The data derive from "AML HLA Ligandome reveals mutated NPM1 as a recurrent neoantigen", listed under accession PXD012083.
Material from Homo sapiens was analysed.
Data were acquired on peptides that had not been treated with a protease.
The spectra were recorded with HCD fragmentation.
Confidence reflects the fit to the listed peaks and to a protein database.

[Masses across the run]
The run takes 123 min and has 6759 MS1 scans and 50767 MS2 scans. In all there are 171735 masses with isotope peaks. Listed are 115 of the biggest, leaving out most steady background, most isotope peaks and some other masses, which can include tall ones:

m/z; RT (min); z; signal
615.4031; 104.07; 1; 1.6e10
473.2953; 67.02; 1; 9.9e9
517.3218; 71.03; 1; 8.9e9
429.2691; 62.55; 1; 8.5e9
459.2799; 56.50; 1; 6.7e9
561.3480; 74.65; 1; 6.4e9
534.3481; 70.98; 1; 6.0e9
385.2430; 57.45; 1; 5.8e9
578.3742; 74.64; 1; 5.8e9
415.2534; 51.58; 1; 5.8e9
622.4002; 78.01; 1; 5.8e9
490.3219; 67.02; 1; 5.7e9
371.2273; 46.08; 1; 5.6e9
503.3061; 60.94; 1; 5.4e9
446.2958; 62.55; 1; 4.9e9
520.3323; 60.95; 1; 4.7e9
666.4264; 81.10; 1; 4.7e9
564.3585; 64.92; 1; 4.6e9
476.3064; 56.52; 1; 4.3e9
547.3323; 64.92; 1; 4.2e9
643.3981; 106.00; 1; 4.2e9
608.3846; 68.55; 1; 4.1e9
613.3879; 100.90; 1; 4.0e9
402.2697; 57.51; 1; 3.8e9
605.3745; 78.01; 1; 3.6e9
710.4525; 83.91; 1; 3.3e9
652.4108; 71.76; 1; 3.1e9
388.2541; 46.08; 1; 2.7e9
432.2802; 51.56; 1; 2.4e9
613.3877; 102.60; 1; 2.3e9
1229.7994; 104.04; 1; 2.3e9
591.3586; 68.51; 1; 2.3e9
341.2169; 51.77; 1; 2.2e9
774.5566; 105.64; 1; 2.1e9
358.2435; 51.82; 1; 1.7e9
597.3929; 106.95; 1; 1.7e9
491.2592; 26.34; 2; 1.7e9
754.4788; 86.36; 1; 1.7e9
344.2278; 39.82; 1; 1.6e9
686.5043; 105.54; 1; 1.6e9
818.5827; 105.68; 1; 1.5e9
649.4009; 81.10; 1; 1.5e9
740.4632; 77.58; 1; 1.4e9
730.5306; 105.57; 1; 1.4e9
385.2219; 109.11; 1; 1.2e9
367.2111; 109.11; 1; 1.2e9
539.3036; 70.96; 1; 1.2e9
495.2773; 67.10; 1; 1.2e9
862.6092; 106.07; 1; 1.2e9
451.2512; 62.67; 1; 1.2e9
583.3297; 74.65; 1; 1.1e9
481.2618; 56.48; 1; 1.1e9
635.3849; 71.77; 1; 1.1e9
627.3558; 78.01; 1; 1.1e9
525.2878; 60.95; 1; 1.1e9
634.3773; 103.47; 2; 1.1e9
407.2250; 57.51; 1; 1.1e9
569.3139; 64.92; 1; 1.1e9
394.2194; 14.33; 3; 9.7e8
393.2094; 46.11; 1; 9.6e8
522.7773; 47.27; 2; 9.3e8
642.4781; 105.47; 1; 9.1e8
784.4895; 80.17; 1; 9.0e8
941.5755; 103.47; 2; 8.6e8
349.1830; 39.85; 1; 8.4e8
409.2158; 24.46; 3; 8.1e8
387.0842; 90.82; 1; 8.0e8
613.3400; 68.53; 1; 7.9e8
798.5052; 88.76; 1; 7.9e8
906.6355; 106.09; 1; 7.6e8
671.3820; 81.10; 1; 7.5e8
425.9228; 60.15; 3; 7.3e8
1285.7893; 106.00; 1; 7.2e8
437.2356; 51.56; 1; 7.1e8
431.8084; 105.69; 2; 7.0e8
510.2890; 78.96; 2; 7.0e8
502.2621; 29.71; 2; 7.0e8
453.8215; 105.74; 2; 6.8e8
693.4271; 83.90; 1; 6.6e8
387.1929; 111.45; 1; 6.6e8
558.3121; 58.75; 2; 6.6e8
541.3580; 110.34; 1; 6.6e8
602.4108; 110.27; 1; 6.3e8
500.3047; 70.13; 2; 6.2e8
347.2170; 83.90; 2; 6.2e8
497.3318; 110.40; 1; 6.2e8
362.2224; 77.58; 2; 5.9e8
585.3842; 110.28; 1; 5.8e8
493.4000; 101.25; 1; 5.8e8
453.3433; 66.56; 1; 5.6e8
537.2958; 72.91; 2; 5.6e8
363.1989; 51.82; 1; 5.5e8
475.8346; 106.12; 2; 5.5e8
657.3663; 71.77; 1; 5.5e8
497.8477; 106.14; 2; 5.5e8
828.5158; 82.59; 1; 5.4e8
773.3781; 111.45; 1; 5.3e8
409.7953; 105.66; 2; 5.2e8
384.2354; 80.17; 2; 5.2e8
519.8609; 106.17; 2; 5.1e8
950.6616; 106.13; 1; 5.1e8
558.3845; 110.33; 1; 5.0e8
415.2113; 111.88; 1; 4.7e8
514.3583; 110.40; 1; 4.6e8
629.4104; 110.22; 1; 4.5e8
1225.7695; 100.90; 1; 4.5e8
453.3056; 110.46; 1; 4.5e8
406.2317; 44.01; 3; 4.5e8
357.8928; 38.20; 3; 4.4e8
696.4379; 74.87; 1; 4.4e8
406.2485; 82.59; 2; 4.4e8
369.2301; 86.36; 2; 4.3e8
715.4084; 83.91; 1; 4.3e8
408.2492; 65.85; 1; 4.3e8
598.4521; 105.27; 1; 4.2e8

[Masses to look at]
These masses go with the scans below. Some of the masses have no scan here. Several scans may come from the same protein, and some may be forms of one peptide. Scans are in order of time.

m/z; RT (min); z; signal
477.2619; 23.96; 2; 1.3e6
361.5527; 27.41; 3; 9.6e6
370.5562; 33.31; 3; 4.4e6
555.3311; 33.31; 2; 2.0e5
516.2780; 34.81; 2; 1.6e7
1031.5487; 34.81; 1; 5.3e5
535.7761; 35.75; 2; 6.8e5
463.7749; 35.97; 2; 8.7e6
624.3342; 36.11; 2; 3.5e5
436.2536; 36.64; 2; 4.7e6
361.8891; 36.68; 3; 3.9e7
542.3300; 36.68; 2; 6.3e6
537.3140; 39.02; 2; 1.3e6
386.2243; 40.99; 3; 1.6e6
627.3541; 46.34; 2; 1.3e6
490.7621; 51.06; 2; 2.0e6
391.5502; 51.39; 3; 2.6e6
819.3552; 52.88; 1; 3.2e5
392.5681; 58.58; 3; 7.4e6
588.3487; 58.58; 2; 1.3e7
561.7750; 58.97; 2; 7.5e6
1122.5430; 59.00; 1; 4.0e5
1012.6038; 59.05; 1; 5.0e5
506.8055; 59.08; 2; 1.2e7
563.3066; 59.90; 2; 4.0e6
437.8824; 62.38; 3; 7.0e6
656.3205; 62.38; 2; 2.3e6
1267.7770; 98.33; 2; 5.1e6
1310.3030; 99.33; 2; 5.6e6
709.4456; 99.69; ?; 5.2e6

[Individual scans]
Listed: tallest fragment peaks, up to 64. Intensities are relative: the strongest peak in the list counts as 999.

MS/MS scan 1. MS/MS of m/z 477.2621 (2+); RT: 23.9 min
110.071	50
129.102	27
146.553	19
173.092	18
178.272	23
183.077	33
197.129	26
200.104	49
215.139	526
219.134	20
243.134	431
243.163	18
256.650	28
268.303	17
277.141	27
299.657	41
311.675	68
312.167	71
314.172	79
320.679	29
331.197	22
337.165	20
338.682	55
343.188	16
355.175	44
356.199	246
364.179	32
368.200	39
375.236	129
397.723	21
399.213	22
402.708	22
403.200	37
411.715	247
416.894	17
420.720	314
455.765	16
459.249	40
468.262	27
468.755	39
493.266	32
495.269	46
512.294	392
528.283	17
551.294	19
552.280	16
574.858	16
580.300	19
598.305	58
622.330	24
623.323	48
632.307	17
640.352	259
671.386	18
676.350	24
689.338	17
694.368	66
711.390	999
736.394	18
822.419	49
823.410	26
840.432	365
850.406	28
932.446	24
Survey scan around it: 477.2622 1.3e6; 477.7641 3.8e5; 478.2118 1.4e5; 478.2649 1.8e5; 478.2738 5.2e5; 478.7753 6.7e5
ID: LEAQHRSL
Estimated probability: 0.99
Other candidates: none
Protein: Tetratricopeptide repeat protein 17 (TTC17, Q96AE7)
Fragment ions: y2 (219.134); y3 (375.236); y4 (512.294); y4^2+ (256.650); y5 (640.352); y5^2+ (320.679); y6 (711.390); y6^2+ (356.199); y7 (840.432); y7^2+ (420.720); b2 (243.134); b3 (314.172); b6^2+ (368.200); b7 (822.419); b7^2+ (411.715); y4-NH3 (495.269); y5-NH3 (623.323); y5-H2O^2+ (311.675); y5-NH3^2+ (312.167); y6-NH3 (694.368); y7-NH3 (823.410); b7-H2O^2+ (402.708); b7-NH3^2+ (403.200); a2 (215.139); p-H2O^2+ (468.262); int AQ (200.104); int AQH (337.165); int AQHR (493.266); imm H (110.071)

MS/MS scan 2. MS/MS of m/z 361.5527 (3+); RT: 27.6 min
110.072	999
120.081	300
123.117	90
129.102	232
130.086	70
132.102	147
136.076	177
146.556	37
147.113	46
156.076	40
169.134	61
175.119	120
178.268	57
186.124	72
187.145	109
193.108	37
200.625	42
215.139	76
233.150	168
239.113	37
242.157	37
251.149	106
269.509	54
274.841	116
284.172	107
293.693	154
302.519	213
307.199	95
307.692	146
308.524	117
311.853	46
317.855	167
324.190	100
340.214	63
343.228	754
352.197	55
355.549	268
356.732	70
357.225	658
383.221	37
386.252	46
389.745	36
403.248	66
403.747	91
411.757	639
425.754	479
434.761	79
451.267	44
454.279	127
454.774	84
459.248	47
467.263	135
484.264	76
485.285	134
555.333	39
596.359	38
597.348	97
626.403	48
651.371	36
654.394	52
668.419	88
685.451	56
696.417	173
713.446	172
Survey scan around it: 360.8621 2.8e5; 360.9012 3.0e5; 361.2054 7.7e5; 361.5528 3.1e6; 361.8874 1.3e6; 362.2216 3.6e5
ID: RSRTIVHTL
Estimated probability: 0.99
Other candidates: none
Protein: Large ribosomal subunit protein uL22m (MRPL22, Q9NWU5)
Fragment ions: y1 (132.102); y2 (233.150); b3^2+ (200.625); b4^2+ (251.149); b5^2+ (307.692); b6 (713.446); b6^2+ (357.225); b7^2+ (425.754); y2-H2O (215.139); y3-H2O (352.197); y4-H2O (451.267); y8-H2O^2+ (454.774); b4-NH3 (484.264); b5-H2O (596.359); b5-NH3 (597.348); b6-NH3 (696.417); a6 (685.451); p-H2O^3+ (355.549); int HT (239.113); imm H (110.072)

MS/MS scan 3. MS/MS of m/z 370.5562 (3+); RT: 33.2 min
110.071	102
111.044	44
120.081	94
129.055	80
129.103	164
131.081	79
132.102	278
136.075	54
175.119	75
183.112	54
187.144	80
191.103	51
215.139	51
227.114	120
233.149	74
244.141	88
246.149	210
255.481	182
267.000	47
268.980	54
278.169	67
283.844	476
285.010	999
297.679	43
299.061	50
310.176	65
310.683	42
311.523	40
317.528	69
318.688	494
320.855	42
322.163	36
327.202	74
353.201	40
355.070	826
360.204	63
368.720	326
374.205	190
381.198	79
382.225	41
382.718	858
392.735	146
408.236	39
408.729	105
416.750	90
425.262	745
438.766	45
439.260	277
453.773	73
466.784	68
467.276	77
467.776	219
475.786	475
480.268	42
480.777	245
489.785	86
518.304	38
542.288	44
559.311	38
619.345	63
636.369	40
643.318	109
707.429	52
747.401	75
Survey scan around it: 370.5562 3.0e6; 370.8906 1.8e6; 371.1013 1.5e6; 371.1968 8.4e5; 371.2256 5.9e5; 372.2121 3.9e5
ID: SRHVRQLTI
Estimated probability: 0.99
Other candidates: none
Protein: Leucine-rich repeat-containing protein 41 (LRRC41, Q15345)
Fragment ions: y1 (132.102); y2 (233.149); b2 (244.141); b3 (381.198); b3^2+ (191.103); b4 (480.268); b5 (636.369); b5^2+ (318.688); b6^2+ (382.718); b7^2+ (439.260); b8^2+ (489.785); y2-H2O (215.139); b2-NH3 (227.114); b5-NH3 (619.345); b5-NH3^2+ (310.176); b6-NH3 (747.401); b6-NH3^2+ (374.205); b8-H2O^2+ (480.777); a3 (353.201); imm H (110.071)

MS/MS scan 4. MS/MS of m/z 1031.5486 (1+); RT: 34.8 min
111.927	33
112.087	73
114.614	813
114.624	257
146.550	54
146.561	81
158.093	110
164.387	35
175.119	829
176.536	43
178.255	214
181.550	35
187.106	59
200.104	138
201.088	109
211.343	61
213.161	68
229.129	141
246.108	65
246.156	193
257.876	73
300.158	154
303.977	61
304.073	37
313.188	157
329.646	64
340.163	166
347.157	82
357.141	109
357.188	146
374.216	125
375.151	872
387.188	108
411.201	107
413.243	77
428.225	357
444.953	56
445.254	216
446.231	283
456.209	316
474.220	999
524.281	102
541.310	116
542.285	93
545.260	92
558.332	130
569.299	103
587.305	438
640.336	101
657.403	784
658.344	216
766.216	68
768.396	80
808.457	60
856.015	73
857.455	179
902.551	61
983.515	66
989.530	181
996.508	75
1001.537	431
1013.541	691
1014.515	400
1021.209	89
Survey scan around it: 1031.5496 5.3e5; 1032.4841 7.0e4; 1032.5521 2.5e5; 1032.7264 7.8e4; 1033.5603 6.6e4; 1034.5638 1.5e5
ID: SSAEVIAQAR
Estimated probability: 0.99
Other candidates: none
Protein: Dihydropyrimidinase-related protein 2 (DPYSL2, Q16555)
Fragment ions: y1 (175.119); y2 (246.156); y3 (374.216); y4 (445.254); y5 (558.332); y6 (657.403); b3 (246.108); b4 (375.151); b5 (474.220); b6 (587.305); b7 (658.344); y5-NH3 (541.310); b5-H2O (456.209); b6-H2O (569.299); b7-H2O (640.336); b8-H2O (768.396); a4 (347.157); p-H2O (1013.541); p-NH3 (1014.515); int AQ (200.104); int AE (201.088); int VI (213.161); int AEV (300.158); int IAQ (313.188); int SAEV (387.188); int AEVI (413.243); imm R-NH3 (112.087)

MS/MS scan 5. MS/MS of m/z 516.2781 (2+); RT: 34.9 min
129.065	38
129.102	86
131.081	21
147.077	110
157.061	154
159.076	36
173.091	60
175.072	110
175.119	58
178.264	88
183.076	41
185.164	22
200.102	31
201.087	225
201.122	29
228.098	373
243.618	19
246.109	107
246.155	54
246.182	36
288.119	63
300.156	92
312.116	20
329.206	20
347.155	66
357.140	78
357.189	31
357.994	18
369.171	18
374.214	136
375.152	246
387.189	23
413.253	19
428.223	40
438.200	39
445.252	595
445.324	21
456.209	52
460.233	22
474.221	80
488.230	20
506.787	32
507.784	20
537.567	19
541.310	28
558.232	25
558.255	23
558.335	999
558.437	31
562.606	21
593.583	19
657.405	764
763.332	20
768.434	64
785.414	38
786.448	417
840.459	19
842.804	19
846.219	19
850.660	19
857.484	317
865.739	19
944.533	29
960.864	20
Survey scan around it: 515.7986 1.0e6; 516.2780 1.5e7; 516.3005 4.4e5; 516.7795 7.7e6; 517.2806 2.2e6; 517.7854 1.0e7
The same neutral mass as scan 4, at another charge and at about the same time. The peaks in common include that scan's b4, b5, y1, y2, y3, y4, y5 and y6.
ID: SSAEVIAQAR
Estimated probability: 0.99
Other candidates: none
Protein: Dihydropyrimidinase-related protein 2 (DPYSL2, Q16555)
Fragment ions: y1 (175.119); y2 (246.155); y3 (374.214); y4 (445.252); y5 (558.335); y6 (657.405); y6^2+ (329.206); y7 (786.448); y8 (857.484); b2 (175.072); b3 (246.109); b4 (375.152); b5 (474.221); y3-NH3 (357.189); y4-NH3 (428.223); y5-NH3 (541.310); y7-H2O (768.434); y8-NH3 (840.459); b2-H2O (157.061); b3-H2O (228.098); b4-H2O (357.140); b5-H2O (456.209); a2 (147.077); a4 (347.155); int SA-CO (131.081); int SA (159.076); int AE-CO (173.091); int AE-H2O (183.076); int AQ (200.102); int AE (201.087); int SAE (288.119); int AEV (300.156); int SAEV (387.189)

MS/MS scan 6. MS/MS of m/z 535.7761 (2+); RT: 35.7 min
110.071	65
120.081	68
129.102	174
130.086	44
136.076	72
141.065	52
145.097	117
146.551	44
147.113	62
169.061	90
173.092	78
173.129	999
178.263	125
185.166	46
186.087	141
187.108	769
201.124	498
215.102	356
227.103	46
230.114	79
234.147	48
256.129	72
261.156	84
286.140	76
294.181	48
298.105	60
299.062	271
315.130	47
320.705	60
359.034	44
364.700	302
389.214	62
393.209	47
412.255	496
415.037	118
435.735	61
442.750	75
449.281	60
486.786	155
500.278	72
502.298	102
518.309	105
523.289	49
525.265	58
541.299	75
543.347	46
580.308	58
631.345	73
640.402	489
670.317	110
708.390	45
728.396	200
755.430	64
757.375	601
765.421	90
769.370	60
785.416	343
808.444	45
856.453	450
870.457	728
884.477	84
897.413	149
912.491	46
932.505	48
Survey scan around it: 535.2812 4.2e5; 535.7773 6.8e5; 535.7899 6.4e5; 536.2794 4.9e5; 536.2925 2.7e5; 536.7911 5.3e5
ID: DVAGPELQNK
Estimated probability: 0.99
Other candidates: none
Protein: Isoleucine--tRNA ligase, mitochondrial (IARS2, Q9NSE4)
Fragment ions: y1 (147.113); y2 (261.156); y3 (389.214); y4 (502.298); y5 (631.345); y6 (728.396); y6^2+ (364.700); y7 (785.416); y7^2+ (393.209); y8 (856.453); b2 (215.102); b3 (286.140); y1-H2O (129.102); y1-NH3 (130.086); a2 (187.108)

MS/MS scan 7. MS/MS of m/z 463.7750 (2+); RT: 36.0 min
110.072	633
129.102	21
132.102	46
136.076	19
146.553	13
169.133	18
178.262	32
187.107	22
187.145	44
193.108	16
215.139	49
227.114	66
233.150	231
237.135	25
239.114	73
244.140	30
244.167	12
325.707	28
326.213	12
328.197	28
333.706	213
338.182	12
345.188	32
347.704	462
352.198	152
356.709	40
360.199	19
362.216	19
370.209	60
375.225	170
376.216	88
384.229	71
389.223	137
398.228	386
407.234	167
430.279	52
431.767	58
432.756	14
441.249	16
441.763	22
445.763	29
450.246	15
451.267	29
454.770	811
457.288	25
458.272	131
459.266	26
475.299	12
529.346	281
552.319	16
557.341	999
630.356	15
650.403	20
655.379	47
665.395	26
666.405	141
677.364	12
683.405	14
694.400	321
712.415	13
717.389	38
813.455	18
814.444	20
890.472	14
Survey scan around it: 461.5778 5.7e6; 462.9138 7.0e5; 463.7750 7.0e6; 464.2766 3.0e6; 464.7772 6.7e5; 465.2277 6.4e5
Compared with scan 2, this peptide measures about 156.10 Da lighter. Shared peaks include scan 2's y1 and y2. Shifted by that mass, divided by the ion's charge: that scan's b6 to 557.341 (b5 here), b7^2+ to 347.704 (b6^2+ here).
ID: SRTIVHTL
Estimated probability: 0.99
Other candidates: none
Protein: Large ribosomal subunit protein uL22m (MRPL22, Q9NWU5)
Fragment ions: y1 (132.102); y2 (233.150); y3 (370.209); y6 (683.405); b2 (244.140); b3 (345.188); b4 (458.272); b5 (557.341); b6 (694.400); b6^2+ (347.704); b7^2+ (398.228); y2-H2O (215.139); y3-H2O (352.198); y4-H2O (451.267); y6-H2O (665.395); b2-NH3 (227.114); b4-NH3 (441.249); b7-H2O^2+ (389.223); a4 (430.279); a5 (529.346); a6 (666.405); p-H2O^2+ (454.770); int VH (237.135); int HT (239.114); int VHT (338.182); imm H (110.072)

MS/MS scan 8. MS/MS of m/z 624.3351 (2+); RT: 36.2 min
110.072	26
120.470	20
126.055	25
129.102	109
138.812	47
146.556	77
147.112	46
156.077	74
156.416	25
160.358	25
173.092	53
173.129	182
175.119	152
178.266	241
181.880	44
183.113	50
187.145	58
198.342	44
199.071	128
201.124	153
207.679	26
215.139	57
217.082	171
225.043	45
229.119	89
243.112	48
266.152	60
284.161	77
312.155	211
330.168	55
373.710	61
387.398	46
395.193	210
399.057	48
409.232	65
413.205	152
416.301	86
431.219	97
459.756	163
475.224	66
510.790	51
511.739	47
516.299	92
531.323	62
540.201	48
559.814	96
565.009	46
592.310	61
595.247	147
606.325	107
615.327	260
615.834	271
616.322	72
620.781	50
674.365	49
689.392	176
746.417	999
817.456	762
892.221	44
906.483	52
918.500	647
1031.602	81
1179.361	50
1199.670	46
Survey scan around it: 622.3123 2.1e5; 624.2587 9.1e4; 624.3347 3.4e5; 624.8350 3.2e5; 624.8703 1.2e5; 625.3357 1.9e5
ID: ESLTAGGTDLKR
Estimated probability: 0.99
Other candidates: none
Protein: Leucine-rich repeat-containing protein 41 (LRRC41, Q15345)
Fragment ions: y1 (175.119); y3 (416.301); y4 (531.323); y6 (689.392); y7 (746.417); y7^2+ (373.710); y8 (817.456); y8^2+ (409.232); y9 (918.500); y9^2+ (459.756); y10 (1031.602); y10^2+ (516.299); y11^2+ (559.814); b2 (217.082); b3 (330.168); b4 (431.219); b2-H2O (199.071); b3-H2O (312.155); b4-H2O (413.205); p-H2O^2+ (615.327); int TA (173.092); int SL-CO (173.129); int SL-H2O (183.113); int LT-CO (187.145); int SL (201.124); int LT (215.139); int DL (229.119)

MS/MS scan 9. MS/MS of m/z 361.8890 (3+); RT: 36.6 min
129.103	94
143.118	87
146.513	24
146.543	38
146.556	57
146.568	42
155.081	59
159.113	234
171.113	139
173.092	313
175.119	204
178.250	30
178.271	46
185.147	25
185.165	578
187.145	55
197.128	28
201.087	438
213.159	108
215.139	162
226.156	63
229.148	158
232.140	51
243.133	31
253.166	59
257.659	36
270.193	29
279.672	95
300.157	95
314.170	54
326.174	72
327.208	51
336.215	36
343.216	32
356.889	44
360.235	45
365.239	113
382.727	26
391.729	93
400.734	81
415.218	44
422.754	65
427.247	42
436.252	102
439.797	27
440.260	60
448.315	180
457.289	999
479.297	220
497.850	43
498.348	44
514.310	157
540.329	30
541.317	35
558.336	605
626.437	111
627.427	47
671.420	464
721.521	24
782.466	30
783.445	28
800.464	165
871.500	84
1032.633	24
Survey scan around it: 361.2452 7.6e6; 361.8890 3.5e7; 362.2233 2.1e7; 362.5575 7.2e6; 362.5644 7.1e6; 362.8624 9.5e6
ID: LVAEITPKGR
Estimated probability: 0.99
Other candidates: none
Protein: Transcription and mRNA export factor ENY2 (ENY2, Q9NPA8)
Fragment ions: y1 (175.119); y2 (232.140); y3 (360.235); y4 (457.289); y4^2+ (229.148); y5 (558.336); y5^2+ (279.672); y6 (671.420); y6^2+ (336.215); y7 (800.464); y7^2+ (400.734); y8 (871.500); y8^2+ (436.252); b2 (213.159); y4-NH3 (440.260); y5-H2O (540.329); y6-H2O^2+ (327.208); y7-H2O^2+ (391.729); y8-H2O^2+ (427.247); a2 (185.165); int VA-CO (143.118); int VA (171.113); int AE-CO (173.092); int IT-CO (187.145); int IT-H2O (197.128); int AE (201.087); int IT (215.139); int PK (226.156); int EI (243.133); int VAE (300.157); int AEI (314.170); int AEIT (415.218)

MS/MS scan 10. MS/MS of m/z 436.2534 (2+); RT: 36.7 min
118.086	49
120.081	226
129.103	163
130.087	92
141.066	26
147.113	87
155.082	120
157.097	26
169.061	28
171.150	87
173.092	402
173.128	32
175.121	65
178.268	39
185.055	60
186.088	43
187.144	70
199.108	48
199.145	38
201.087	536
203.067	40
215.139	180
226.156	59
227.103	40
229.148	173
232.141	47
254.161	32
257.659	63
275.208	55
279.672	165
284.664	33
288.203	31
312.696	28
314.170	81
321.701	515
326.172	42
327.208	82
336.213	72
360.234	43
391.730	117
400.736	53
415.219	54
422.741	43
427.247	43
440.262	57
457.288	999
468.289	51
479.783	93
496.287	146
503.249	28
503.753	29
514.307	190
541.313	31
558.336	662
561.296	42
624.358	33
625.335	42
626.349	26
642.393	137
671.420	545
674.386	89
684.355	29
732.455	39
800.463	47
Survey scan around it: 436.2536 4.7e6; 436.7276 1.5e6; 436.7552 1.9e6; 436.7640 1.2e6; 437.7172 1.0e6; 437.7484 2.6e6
Against scan 9, this peptide measures about 212.15 Da lighter. Recurring here: that scan's y4, y4^2+, y5, y5^2+, y6, y6^2+, y7 and y7^2+.
ID: AEITPKGR
Estimated probability: 0.99
Other candidates: none
Protein: Transcription and mRNA export factor ENY2 (ENY2, Q9NPA8)
Fragment ions: y1 (175.121); y2 (232.141); y3 (360.234); y4 (457.288); y4^2+ (229.148); y5 (558.336); y5^2+ (279.672); y6 (671.420); y6^2+ (336.213); y7 (800.463); y7^2+ (400.736); b2 (201.087); b3 (314.170); b4 (415.219); y4-NH3 (440.262); y5-NH3 (541.313); y6-H2O^2+ (327.208); y7-H2O^2+ (391.730); a2 (173.092); p-H2O^2+ (427.247); int IT-CO (187.144); int TP (199.108); int IT (215.139); int PK (226.156)

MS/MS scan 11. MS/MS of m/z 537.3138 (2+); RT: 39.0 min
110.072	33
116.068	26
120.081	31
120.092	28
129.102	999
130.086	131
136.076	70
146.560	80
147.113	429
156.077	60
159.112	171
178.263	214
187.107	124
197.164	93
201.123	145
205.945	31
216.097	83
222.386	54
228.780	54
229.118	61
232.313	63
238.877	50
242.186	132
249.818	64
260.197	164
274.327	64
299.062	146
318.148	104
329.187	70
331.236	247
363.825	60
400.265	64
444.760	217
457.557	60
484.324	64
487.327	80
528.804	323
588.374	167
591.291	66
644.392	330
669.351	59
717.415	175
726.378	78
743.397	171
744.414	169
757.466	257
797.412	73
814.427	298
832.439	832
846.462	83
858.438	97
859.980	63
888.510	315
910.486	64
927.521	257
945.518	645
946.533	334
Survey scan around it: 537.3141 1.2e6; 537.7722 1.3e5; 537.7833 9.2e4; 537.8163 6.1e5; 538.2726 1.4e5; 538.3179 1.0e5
ID: KLDETGVALK
Estimated probability: 0.99
Other candidates: none
Protein: DNA topoisomerase 2-beta (TOP2B, Q02880)
Fragment ions: y1 (147.113); y2 (260.197); y3 (331.236); y5 (487.327); y6 (588.374); y7 (717.415); y8 (832.439); y9 (945.518); b2 (242.186); b7 (743.397); b8 (814.427); b9 (927.521); y1-H2O (129.102); y1-NH3 (130.086); b7-NH3 (726.378); b8-NH3 (797.412); b9-NH3 (910.486); p-NH3^2+ (528.804); int LD-CO (201.123); int LD (229.118)

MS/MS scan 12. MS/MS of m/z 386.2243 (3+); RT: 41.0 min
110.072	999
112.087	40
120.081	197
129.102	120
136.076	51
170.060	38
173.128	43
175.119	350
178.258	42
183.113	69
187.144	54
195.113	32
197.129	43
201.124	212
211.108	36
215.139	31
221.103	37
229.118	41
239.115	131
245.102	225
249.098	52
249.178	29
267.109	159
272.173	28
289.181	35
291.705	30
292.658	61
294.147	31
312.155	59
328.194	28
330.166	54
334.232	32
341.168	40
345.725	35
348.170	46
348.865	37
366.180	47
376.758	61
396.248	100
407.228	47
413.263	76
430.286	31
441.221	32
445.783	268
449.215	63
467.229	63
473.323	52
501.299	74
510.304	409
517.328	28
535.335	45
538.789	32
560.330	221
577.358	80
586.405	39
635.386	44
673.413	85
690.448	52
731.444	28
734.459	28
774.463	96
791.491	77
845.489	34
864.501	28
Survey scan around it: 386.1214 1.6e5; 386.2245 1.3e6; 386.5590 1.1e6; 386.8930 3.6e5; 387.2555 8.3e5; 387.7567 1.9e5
ID: HEVTIFVRR
Estimated probability: 0.99
Other candidates: none
Protein: ATP-citrate synthase (ACLY, P53396)
Fragment ions: y1 (175.119); y3 (430.286); y4 (577.358); y4^2+ (289.181); y5 (690.448); y5^2+ (345.725); y6 (791.491); y6^2+ (396.248); y7^2+ (445.783); y8^2+ (510.304); b2 (267.109); b3 (366.180); b4 (467.229); y3-NH3 (413.263); y4-NH3 (560.330); y5-NH3 (673.413); y6-NH3 (774.463); y8-H2O^2+ (501.299); b2-H2O (249.098); b3-H2O (348.170); b4-H2O (449.215); a2 (239.115); int VT-CO (173.128); int VT-H2O (183.113); int TI-CO (187.144); int TI-H2O (197.129); int VT (201.124); int EV-H2O (211.108); int TI (215.139); int EV (229.118); int EVT-H2O (312.155); int EVT (330.166); imm H (110.072); imm R-NH3 (112.087); imm F (120.081)

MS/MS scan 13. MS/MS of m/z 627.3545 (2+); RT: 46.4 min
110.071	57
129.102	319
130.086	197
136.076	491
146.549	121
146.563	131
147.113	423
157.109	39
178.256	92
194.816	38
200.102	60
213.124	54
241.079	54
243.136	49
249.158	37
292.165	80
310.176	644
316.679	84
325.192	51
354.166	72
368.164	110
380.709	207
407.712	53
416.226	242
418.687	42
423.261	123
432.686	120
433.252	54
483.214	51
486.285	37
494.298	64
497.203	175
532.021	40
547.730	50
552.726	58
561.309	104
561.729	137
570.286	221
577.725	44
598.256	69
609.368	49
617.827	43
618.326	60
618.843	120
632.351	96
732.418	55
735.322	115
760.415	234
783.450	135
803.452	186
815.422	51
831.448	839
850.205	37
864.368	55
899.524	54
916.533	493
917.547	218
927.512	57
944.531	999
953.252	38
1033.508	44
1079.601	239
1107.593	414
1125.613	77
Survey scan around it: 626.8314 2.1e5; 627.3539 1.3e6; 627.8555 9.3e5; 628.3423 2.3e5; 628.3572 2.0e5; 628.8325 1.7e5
ID: RLYQAQALYK
Estimated probability: 0.99
Other candidates: none
Protein: Intraflagellar transport protein 70B (IFT70B, Q8N4P2) (or a close relative)
Fragment ions: y1 (147.113); y2 (310.176); y3 (423.261); y4 (494.298); b3 (433.252); b4 (561.309); b5 (632.351); b5^2+ (316.679); b6 (760.415); b6^2+ (380.709); b7 (831.448); b7^2+ (416.226); b8 (944.531); b9 (1107.593); y1-H2O (129.102); y1-NH3 (130.086); y2-H2O (292.165); b7-NH3^2+ (407.712); b8-NH3 (927.512); a6 (732.418); a7 (803.452); a8 (916.533); a9 (1079.601); p-NH3^2+ (618.843); int QA (200.102); imm Y (136.076)

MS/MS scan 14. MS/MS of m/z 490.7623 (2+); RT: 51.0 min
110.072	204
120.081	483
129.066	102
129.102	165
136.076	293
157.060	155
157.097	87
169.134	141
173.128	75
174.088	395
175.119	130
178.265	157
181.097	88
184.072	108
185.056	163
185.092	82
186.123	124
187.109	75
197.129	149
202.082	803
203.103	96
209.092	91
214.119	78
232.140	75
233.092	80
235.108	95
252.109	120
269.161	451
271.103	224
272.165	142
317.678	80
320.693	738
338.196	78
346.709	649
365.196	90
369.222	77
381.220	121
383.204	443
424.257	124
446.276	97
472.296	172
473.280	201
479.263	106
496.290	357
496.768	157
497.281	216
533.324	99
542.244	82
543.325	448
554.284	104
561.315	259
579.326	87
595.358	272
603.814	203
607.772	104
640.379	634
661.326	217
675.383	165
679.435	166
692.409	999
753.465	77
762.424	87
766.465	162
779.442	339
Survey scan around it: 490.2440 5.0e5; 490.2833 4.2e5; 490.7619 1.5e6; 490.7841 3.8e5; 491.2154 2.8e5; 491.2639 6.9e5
ID: NSSPVINHL
Estimated probability: 0.99
Other candidates: none
Protein: TBC1 domain family member 30 (TBC1D30, Q9Y2I9)
Fragment ions: y2 (269.161); y3 (383.204); y4 (496.290); y5 (595.358); y6 (692.409); y6^2+ (346.709); y7 (779.442); b2 (202.082); y3-H2O (365.196); y4-NH3 (479.263); y6-NH3 (675.383); y6-NH3^2+ (338.196); y7-H2O^2+ (381.220); b2-H2O (184.072); b2-NH3 (185.056); b3-H2O (271.103); a2 (174.088); int SP-CO (157.097); int PV-CO (169.134); int SP (185.092); int PV (197.129); int NH (252.109); int PVIN (424.257); int PVINH (561.315); imm H (110.072)

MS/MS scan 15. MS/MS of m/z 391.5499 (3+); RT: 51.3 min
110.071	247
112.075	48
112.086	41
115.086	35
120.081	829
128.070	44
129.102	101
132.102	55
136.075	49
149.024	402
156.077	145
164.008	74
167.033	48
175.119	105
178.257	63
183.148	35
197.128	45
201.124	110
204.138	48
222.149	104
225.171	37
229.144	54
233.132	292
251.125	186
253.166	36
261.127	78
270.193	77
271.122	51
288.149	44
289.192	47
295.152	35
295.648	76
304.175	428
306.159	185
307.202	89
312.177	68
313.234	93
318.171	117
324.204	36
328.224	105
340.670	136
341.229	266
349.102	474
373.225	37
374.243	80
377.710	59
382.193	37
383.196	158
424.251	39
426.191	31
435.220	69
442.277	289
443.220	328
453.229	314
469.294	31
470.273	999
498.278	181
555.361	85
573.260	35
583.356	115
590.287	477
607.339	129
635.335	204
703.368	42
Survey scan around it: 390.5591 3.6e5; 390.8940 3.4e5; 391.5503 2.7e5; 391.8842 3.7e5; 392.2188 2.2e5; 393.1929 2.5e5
ID: RIAEIFMRH
Estimated probability: 0.99
Other candidates: none
Protein: Peroxisomal 2,4-dienoyl-CoA reductase [(3E)-enoyl-CoA-producing] (DECR2, Q9NUI1)
Fragment ions: y1 (156.077); y2 (312.177); y3 (443.220); y4 (590.287); y4^2+ (295.648); y5 (703.368); b2 (270.193); b3 (341.229); b4 (470.273); b5 (583.356); y2-NH3 (295.152); y3-NH3 (426.191); y4-NH3 (573.260); b2-NH3 (253.166); b3-NH3 (324.204); a3 (313.234); a4 (442.277); a5 (555.361); int MR (288.149); int FMR (435.220); imm H (110.071); imm R-NH3 (112.086); imm F (120.081)

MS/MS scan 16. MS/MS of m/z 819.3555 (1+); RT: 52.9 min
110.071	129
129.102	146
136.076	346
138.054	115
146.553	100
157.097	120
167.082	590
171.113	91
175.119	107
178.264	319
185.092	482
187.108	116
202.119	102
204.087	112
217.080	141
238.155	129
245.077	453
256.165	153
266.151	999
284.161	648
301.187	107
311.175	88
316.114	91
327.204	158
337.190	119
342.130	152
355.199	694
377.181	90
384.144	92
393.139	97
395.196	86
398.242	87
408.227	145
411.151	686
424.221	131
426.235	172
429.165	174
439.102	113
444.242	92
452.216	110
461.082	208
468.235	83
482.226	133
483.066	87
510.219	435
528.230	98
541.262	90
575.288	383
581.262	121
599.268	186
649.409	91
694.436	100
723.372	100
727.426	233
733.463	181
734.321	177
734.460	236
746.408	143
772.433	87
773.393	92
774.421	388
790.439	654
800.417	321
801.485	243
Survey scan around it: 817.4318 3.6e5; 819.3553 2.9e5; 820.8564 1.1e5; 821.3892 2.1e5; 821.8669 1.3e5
ID: DEPSVAAM
Estimated probability: 0.90
Other candidates: none
Protein: ATP-citrate synthase (ACLY, P53396)
Fragment ions: y6 (575.288); b2 (245.077); b3 (342.130); b4 (429.165); b5 (528.230); b6 (599.268); b4-H2O (411.151); b5-H2O (510.219); b6-H2O (581.262); a2 (217.080); int PSV-H2O (266.151); int PSV (284.161); int PSVA (355.199); int PSVAA (426.235)

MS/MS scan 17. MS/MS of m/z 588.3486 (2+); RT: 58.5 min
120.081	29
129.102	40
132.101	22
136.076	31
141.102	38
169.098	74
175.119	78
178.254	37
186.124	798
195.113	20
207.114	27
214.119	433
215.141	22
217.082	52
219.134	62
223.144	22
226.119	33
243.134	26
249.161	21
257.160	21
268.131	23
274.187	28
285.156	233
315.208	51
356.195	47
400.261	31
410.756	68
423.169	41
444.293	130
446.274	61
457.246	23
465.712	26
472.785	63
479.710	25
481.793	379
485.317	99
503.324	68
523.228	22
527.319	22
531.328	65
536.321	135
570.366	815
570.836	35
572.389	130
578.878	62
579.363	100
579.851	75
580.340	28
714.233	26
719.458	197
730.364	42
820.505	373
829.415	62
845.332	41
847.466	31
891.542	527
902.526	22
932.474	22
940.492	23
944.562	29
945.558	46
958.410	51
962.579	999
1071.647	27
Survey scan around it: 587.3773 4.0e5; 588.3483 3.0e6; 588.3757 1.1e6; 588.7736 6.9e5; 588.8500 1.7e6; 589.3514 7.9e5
ID: NVAATFKGIVR
Estimated probability: 0.99
Other candidates: none
Protein: ATP-citrate synthase (ACLY, P53396)
Fragment ions: y1 (175.119); y2 (274.187); y4 (444.293); y5 (572.389); y6 (719.458); y7 (820.505); y7^2+ (410.756); y8 (891.542); y8^2+ (446.274); y9 (962.579); y9^2+ (481.793); y10^2+ (531.328); b2 (214.119); b3 (285.156); b4 (356.195); b5 (457.246); y9-H2O (944.562); y9-NH3 (945.558); y9-H2O^2+ (472.785); b3-NH3 (268.131); a2 (186.124); a3 (257.160); imm F (120.081)

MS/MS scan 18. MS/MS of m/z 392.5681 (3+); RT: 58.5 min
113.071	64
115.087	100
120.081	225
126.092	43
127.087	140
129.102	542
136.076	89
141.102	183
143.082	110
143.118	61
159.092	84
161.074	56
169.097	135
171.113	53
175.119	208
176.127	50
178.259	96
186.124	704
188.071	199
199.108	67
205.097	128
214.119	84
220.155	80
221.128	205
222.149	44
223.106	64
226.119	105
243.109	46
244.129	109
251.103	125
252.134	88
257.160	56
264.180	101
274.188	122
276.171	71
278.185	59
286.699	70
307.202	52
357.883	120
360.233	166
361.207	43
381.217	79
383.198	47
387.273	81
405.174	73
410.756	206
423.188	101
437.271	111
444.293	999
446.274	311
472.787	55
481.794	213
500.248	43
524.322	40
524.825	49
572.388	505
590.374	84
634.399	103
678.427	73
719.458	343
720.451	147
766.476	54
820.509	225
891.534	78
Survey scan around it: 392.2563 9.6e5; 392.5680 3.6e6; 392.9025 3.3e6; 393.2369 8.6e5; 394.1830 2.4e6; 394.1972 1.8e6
The same neutral mass as scan 17, in a different charge state and at about the same time. Shared peaks include scan 17's y2, y4, y5, y6, y7, y7^2+, y8^2+ and y9^2+.
ID: NVAATFKGIVR
Estimated probability: 0.99
Other candidates: none
Protein: ATP-citrate synthase (ACLY, P53396)
Fragment ions: y1 (175.119); y2 (274.188); y3 (387.273); y4 (444.293); y5 (572.388); y5^2+ (286.699); y6 (719.458); y6^2+ (360.233); y7 (820.509); y7^2+ (410.756); y8^2+ (446.274); y9^2+ (481.794); b2 (214.119); y5-NH3^2+ (278.185); y8-H2O^2+ (437.271); y9-H2O^2+ (472.787); a2 (186.124); a3 (257.160); int AA-CO (115.087); int AA (143.082); int VA-CO (143.118); int VA (171.113); int AAT-H2O (226.119); int AAT (244.129); int FK (276.171); imm F (120.081)

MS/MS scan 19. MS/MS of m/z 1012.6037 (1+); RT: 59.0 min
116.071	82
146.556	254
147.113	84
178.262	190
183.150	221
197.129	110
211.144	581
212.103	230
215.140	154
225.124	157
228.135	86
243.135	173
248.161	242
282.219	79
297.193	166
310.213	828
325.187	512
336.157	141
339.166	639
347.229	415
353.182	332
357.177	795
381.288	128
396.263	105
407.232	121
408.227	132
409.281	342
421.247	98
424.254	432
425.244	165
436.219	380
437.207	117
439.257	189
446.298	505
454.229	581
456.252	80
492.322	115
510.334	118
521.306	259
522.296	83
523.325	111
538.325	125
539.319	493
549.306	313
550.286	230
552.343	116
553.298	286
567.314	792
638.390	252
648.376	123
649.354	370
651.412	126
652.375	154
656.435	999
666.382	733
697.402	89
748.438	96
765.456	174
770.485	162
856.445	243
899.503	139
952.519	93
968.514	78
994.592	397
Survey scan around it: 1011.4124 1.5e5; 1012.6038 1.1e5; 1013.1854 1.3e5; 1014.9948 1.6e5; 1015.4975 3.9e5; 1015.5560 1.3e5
ID: EINPLVVTK
Estimated probability: 0.99
Other candidates: none
Protein: ATP-citrate synthase (ACLY, P53396)
Fragment ions: y1 (147.113); y2 (248.161); y3 (347.229); y4 (446.298); y6 (656.435); y7 (770.485); b2 (243.135); b3 (357.177); b4 (454.229); b5 (567.314); b6 (666.382); b7 (765.456); b4-H2O (436.219); b4-NH3 (437.207); b5-H2O (549.306); b5-NH3 (550.286); b6-H2O (648.376); b6-NH3 (649.354); a2 (215.140); a5 (539.319); a6 (638.390); p-H2O (994.592); int PL-CO (183.150); int PL (211.144); int NP (212.103); int IN (228.135); int PLV (310.213); int INP (325.187); int PLVV (409.281); int NPLV (424.254)

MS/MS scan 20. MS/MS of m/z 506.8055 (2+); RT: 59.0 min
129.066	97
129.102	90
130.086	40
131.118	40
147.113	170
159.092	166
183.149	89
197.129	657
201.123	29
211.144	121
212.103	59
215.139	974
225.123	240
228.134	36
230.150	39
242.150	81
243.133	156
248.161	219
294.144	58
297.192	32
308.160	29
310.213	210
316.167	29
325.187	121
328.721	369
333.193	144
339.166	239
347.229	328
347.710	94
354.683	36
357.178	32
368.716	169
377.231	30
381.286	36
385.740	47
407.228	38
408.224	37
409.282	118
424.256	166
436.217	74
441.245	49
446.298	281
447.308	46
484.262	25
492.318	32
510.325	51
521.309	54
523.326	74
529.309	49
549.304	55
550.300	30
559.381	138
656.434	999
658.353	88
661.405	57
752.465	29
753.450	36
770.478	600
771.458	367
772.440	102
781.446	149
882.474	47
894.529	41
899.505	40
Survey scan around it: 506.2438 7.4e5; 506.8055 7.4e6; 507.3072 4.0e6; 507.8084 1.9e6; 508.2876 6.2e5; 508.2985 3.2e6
Same neutral mass as scan 19, at another charge and at about the same time. Shared peaks include scan 19's b2, b3, y1, y2, y3, y4, y6 and y7.
ID: EINPLVVTK
Estimated probability: 0.99
Other candidates: none
Protein: ATP-citrate synthase (ACLY, P53396)
Fragment ions: y1 (147.113); y2 (248.161); y3 (347.229); y4 (446.298); y5 (559.381); y6 (656.434); y6^2+ (328.721); y7 (770.478); y7^2+ (385.740); b2 (243.133); b3 (357.178); y1-H2O (129.102); y1-NH3 (130.086); y2-H2O (230.150); y7-H2O (752.465); y7-NH3 (753.450); y7-NH3^2+ (377.231); b2-H2O (225.123); b3-H2O (339.166); b4-H2O (436.217); b5-H2O (549.304); a2 (215.139); int PL-CO (183.149); int VT (201.123); int PL (211.144); int NP (212.103); int IN (228.134); int PLV (310.213); int INP (325.187); int PLVV (409.282); int NPLV (424.256); int PLVVT (510.325)

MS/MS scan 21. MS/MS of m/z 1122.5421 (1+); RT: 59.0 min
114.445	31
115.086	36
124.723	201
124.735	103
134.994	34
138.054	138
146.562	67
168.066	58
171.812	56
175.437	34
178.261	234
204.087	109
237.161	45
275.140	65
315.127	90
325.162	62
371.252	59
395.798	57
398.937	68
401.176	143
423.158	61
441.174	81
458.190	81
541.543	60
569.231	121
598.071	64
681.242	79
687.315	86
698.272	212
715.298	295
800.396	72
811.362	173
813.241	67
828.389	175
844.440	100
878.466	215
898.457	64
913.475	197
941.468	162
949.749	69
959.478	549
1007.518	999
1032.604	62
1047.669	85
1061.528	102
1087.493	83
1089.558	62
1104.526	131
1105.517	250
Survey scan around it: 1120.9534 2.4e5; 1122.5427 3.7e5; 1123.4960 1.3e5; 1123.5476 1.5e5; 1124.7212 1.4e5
ID: DERGQELIY
Estimated probability: 0.99
Other candidates: none
Protein: ATP-citrate synthase (ACLY, P53396)
Fragment ions: y7 (878.466); y8 (1007.518); b3 (401.176); b4 (458.190); b6 (715.298); b7 (828.389); b8 (941.468); b4-NH3 (441.174); b5-NH3 (569.231); b6-NH3 (698.272); b7-NH3 (811.362); a8 (913.475); p-H2O (1104.526); p-NH3 (1105.517); int GQE (315.127)

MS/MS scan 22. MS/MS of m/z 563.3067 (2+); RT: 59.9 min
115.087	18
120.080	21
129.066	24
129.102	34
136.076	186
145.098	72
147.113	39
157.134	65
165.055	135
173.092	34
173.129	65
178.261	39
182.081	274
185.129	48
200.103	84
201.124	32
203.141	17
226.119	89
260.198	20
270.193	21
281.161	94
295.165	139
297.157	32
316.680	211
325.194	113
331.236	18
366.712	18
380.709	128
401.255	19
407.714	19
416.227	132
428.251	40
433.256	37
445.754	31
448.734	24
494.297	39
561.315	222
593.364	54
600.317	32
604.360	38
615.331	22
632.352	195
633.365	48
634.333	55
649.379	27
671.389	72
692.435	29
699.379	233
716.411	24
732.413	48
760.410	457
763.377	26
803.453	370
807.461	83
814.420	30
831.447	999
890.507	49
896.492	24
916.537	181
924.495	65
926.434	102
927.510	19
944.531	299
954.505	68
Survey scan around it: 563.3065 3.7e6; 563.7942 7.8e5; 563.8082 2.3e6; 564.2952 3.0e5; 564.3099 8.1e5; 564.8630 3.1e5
Compared with scan 13, the neutral mass is about 128.10 Da lighter. The peaks in common include scan 13's b4, b5, b5^2+, b6, b6^2+, b7, b7^2+ and b8. Moved by the same mass: that scan's y2 to 182.081 (y1 here), y3 to 295.165 (y2 here).
ID: RLYQAQALY
Estimated probability: 0.99
Other candidates: none
Protein: Intraflagellar transport protein 70B (IFT70B, Q8N4P2) (or a close relative)
Fragment ions: y1 (182.081); y2 (295.165); b2 (270.193); b3 (433.256); b4 (561.315); b4^2+ (281.161); b5 (632.352); b5^2+ (316.680); b6 (760.410); b6^2+ (380.709); b7 (831.447); b7^2+ (416.227); b8 (944.531); b5-NH3 (615.331); b7-NH3 (814.420); b7-NH3^2+ (407.714); b8-NH3 (927.510); a5 (604.360); a6 (732.413); a7 (803.453); a8 (916.537); int AL-CO (157.134); int AL (185.129); int QA (200.103); imm Y (136.076)

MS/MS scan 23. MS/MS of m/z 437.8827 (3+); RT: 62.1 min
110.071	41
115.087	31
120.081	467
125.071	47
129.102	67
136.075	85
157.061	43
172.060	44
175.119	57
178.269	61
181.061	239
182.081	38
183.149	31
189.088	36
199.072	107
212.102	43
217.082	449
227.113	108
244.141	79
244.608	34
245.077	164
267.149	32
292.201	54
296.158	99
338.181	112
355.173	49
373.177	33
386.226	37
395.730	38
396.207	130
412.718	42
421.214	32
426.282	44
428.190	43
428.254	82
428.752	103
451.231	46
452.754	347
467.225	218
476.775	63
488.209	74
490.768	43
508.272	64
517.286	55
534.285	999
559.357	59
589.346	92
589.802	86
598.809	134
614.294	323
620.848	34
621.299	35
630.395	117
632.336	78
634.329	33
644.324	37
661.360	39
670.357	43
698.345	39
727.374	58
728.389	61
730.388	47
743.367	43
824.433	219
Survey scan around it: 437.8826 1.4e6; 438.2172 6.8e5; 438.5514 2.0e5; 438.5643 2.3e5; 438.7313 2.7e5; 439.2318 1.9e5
ID: DESRPLFERY
Estimated probability: 0.99
Other candidates: none
Protein: Deoxyhypusine hydroxylase (DOHH, Q9BU89)
Fragment ions: y1 (182.081); y2 (338.181); y3 (467.225); y4 (614.294); y5 (727.374); y6 (824.433); y6^2+ (412.718); y7^2+ (490.768); y8^2+ (534.285); y9^2+ (598.809); b2 (245.077); b4 (488.209); b4^2+ (244.608); b6 (698.345); y9-H2O^2+ (589.802); a2 (217.082); int SR (244.141); imm F (120.081); imm Y (136.075)

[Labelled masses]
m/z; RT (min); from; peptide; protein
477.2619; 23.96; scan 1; LEAQHRSL; TTC17
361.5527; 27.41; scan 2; RSRTIVHTL; MRPL22
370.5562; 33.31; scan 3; SRHVRQLTI; LRRC41
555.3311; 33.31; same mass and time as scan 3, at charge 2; SRHVRQLTI; LRRC41
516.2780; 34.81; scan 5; SSAEVIAQAR; DPYSL2
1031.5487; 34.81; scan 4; SSAEVIAQAR; DPYSL2
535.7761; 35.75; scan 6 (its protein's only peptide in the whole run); DVAGPELQNK; IARS2 (rests on one peptide)
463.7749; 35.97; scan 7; SRTIVHTL; MRPL22
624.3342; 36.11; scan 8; ESLTAGGTDLKR; LRRC41
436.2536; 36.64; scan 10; AEITPKGR; ENY2
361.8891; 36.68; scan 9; LVAEITPKGR; ENY2
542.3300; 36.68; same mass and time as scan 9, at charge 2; LVAEITPKGR; ENY2
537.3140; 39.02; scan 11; KLDETGVALK; TOP2B
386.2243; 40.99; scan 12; HEVTIFVRR; ACLY
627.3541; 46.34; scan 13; RLYQAQALYK; IFT70B (or a close relative)
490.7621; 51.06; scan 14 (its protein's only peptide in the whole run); NSSPVINHL; TBC1D30 (rests on one peptide)
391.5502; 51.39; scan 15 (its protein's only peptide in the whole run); RIAEIFMRH; DECR2 (rests on one peptide)
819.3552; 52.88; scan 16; DEPSVAAM; ACLY
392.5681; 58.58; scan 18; NVAATFKGIVR; ACLY
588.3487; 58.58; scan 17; NVAATFKGIVR; ACLY
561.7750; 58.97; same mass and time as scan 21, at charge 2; DERGQELIY; ACLY
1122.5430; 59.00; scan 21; DERGQELIY; ACLY
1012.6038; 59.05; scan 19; EINPLVVTK; ACLY
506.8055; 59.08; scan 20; EINPLVVTK; ACLY
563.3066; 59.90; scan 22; RLYQAQALY; IFT70B (or a close relative)
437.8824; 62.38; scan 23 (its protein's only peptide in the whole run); DESRPLFERY; DOHH (rests on one peptide)
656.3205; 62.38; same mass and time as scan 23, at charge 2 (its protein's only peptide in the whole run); DESRPLFERY; DOHH (rests on one peptide)
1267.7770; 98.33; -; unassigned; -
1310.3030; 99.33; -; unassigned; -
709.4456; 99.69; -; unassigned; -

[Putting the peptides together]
- Scans 2 and 7: 2 peptides of Large ribosomal subunit protein uL22m (MRPL22, Q9NWU5). These scans cover residues 198-206 of its 206 residues.
- Scans 3 and 8: 2 peptides of Leucine-rich repeat-containing protein 41 (LRRC41, Q15345). These scans cover residues 161-169 and 329-340 of its 812 residues.
- Scans 9 and 10: 2 peptides of Transcription and mRNA export factor ENY2 (ENY2, Q9NPA8). These scans cover residues 67-76 of its 101 residues.
- Scans 12, 16, 17, 18, 19, 20 and 21: 5 peptides of ATP-citrate synthase (ACLY, P53396). These scans cover residues 201-209, 349-359, 371-379, 522-529 and 846-854 of its 1101 residues.
- Scans 13 and 22: 2 peptides of Intraflagellar transport protein 70B (IFT70B, Q8N4P2). These scans cover residues 82-91 of its 665 residues. Each could also come from a close relative.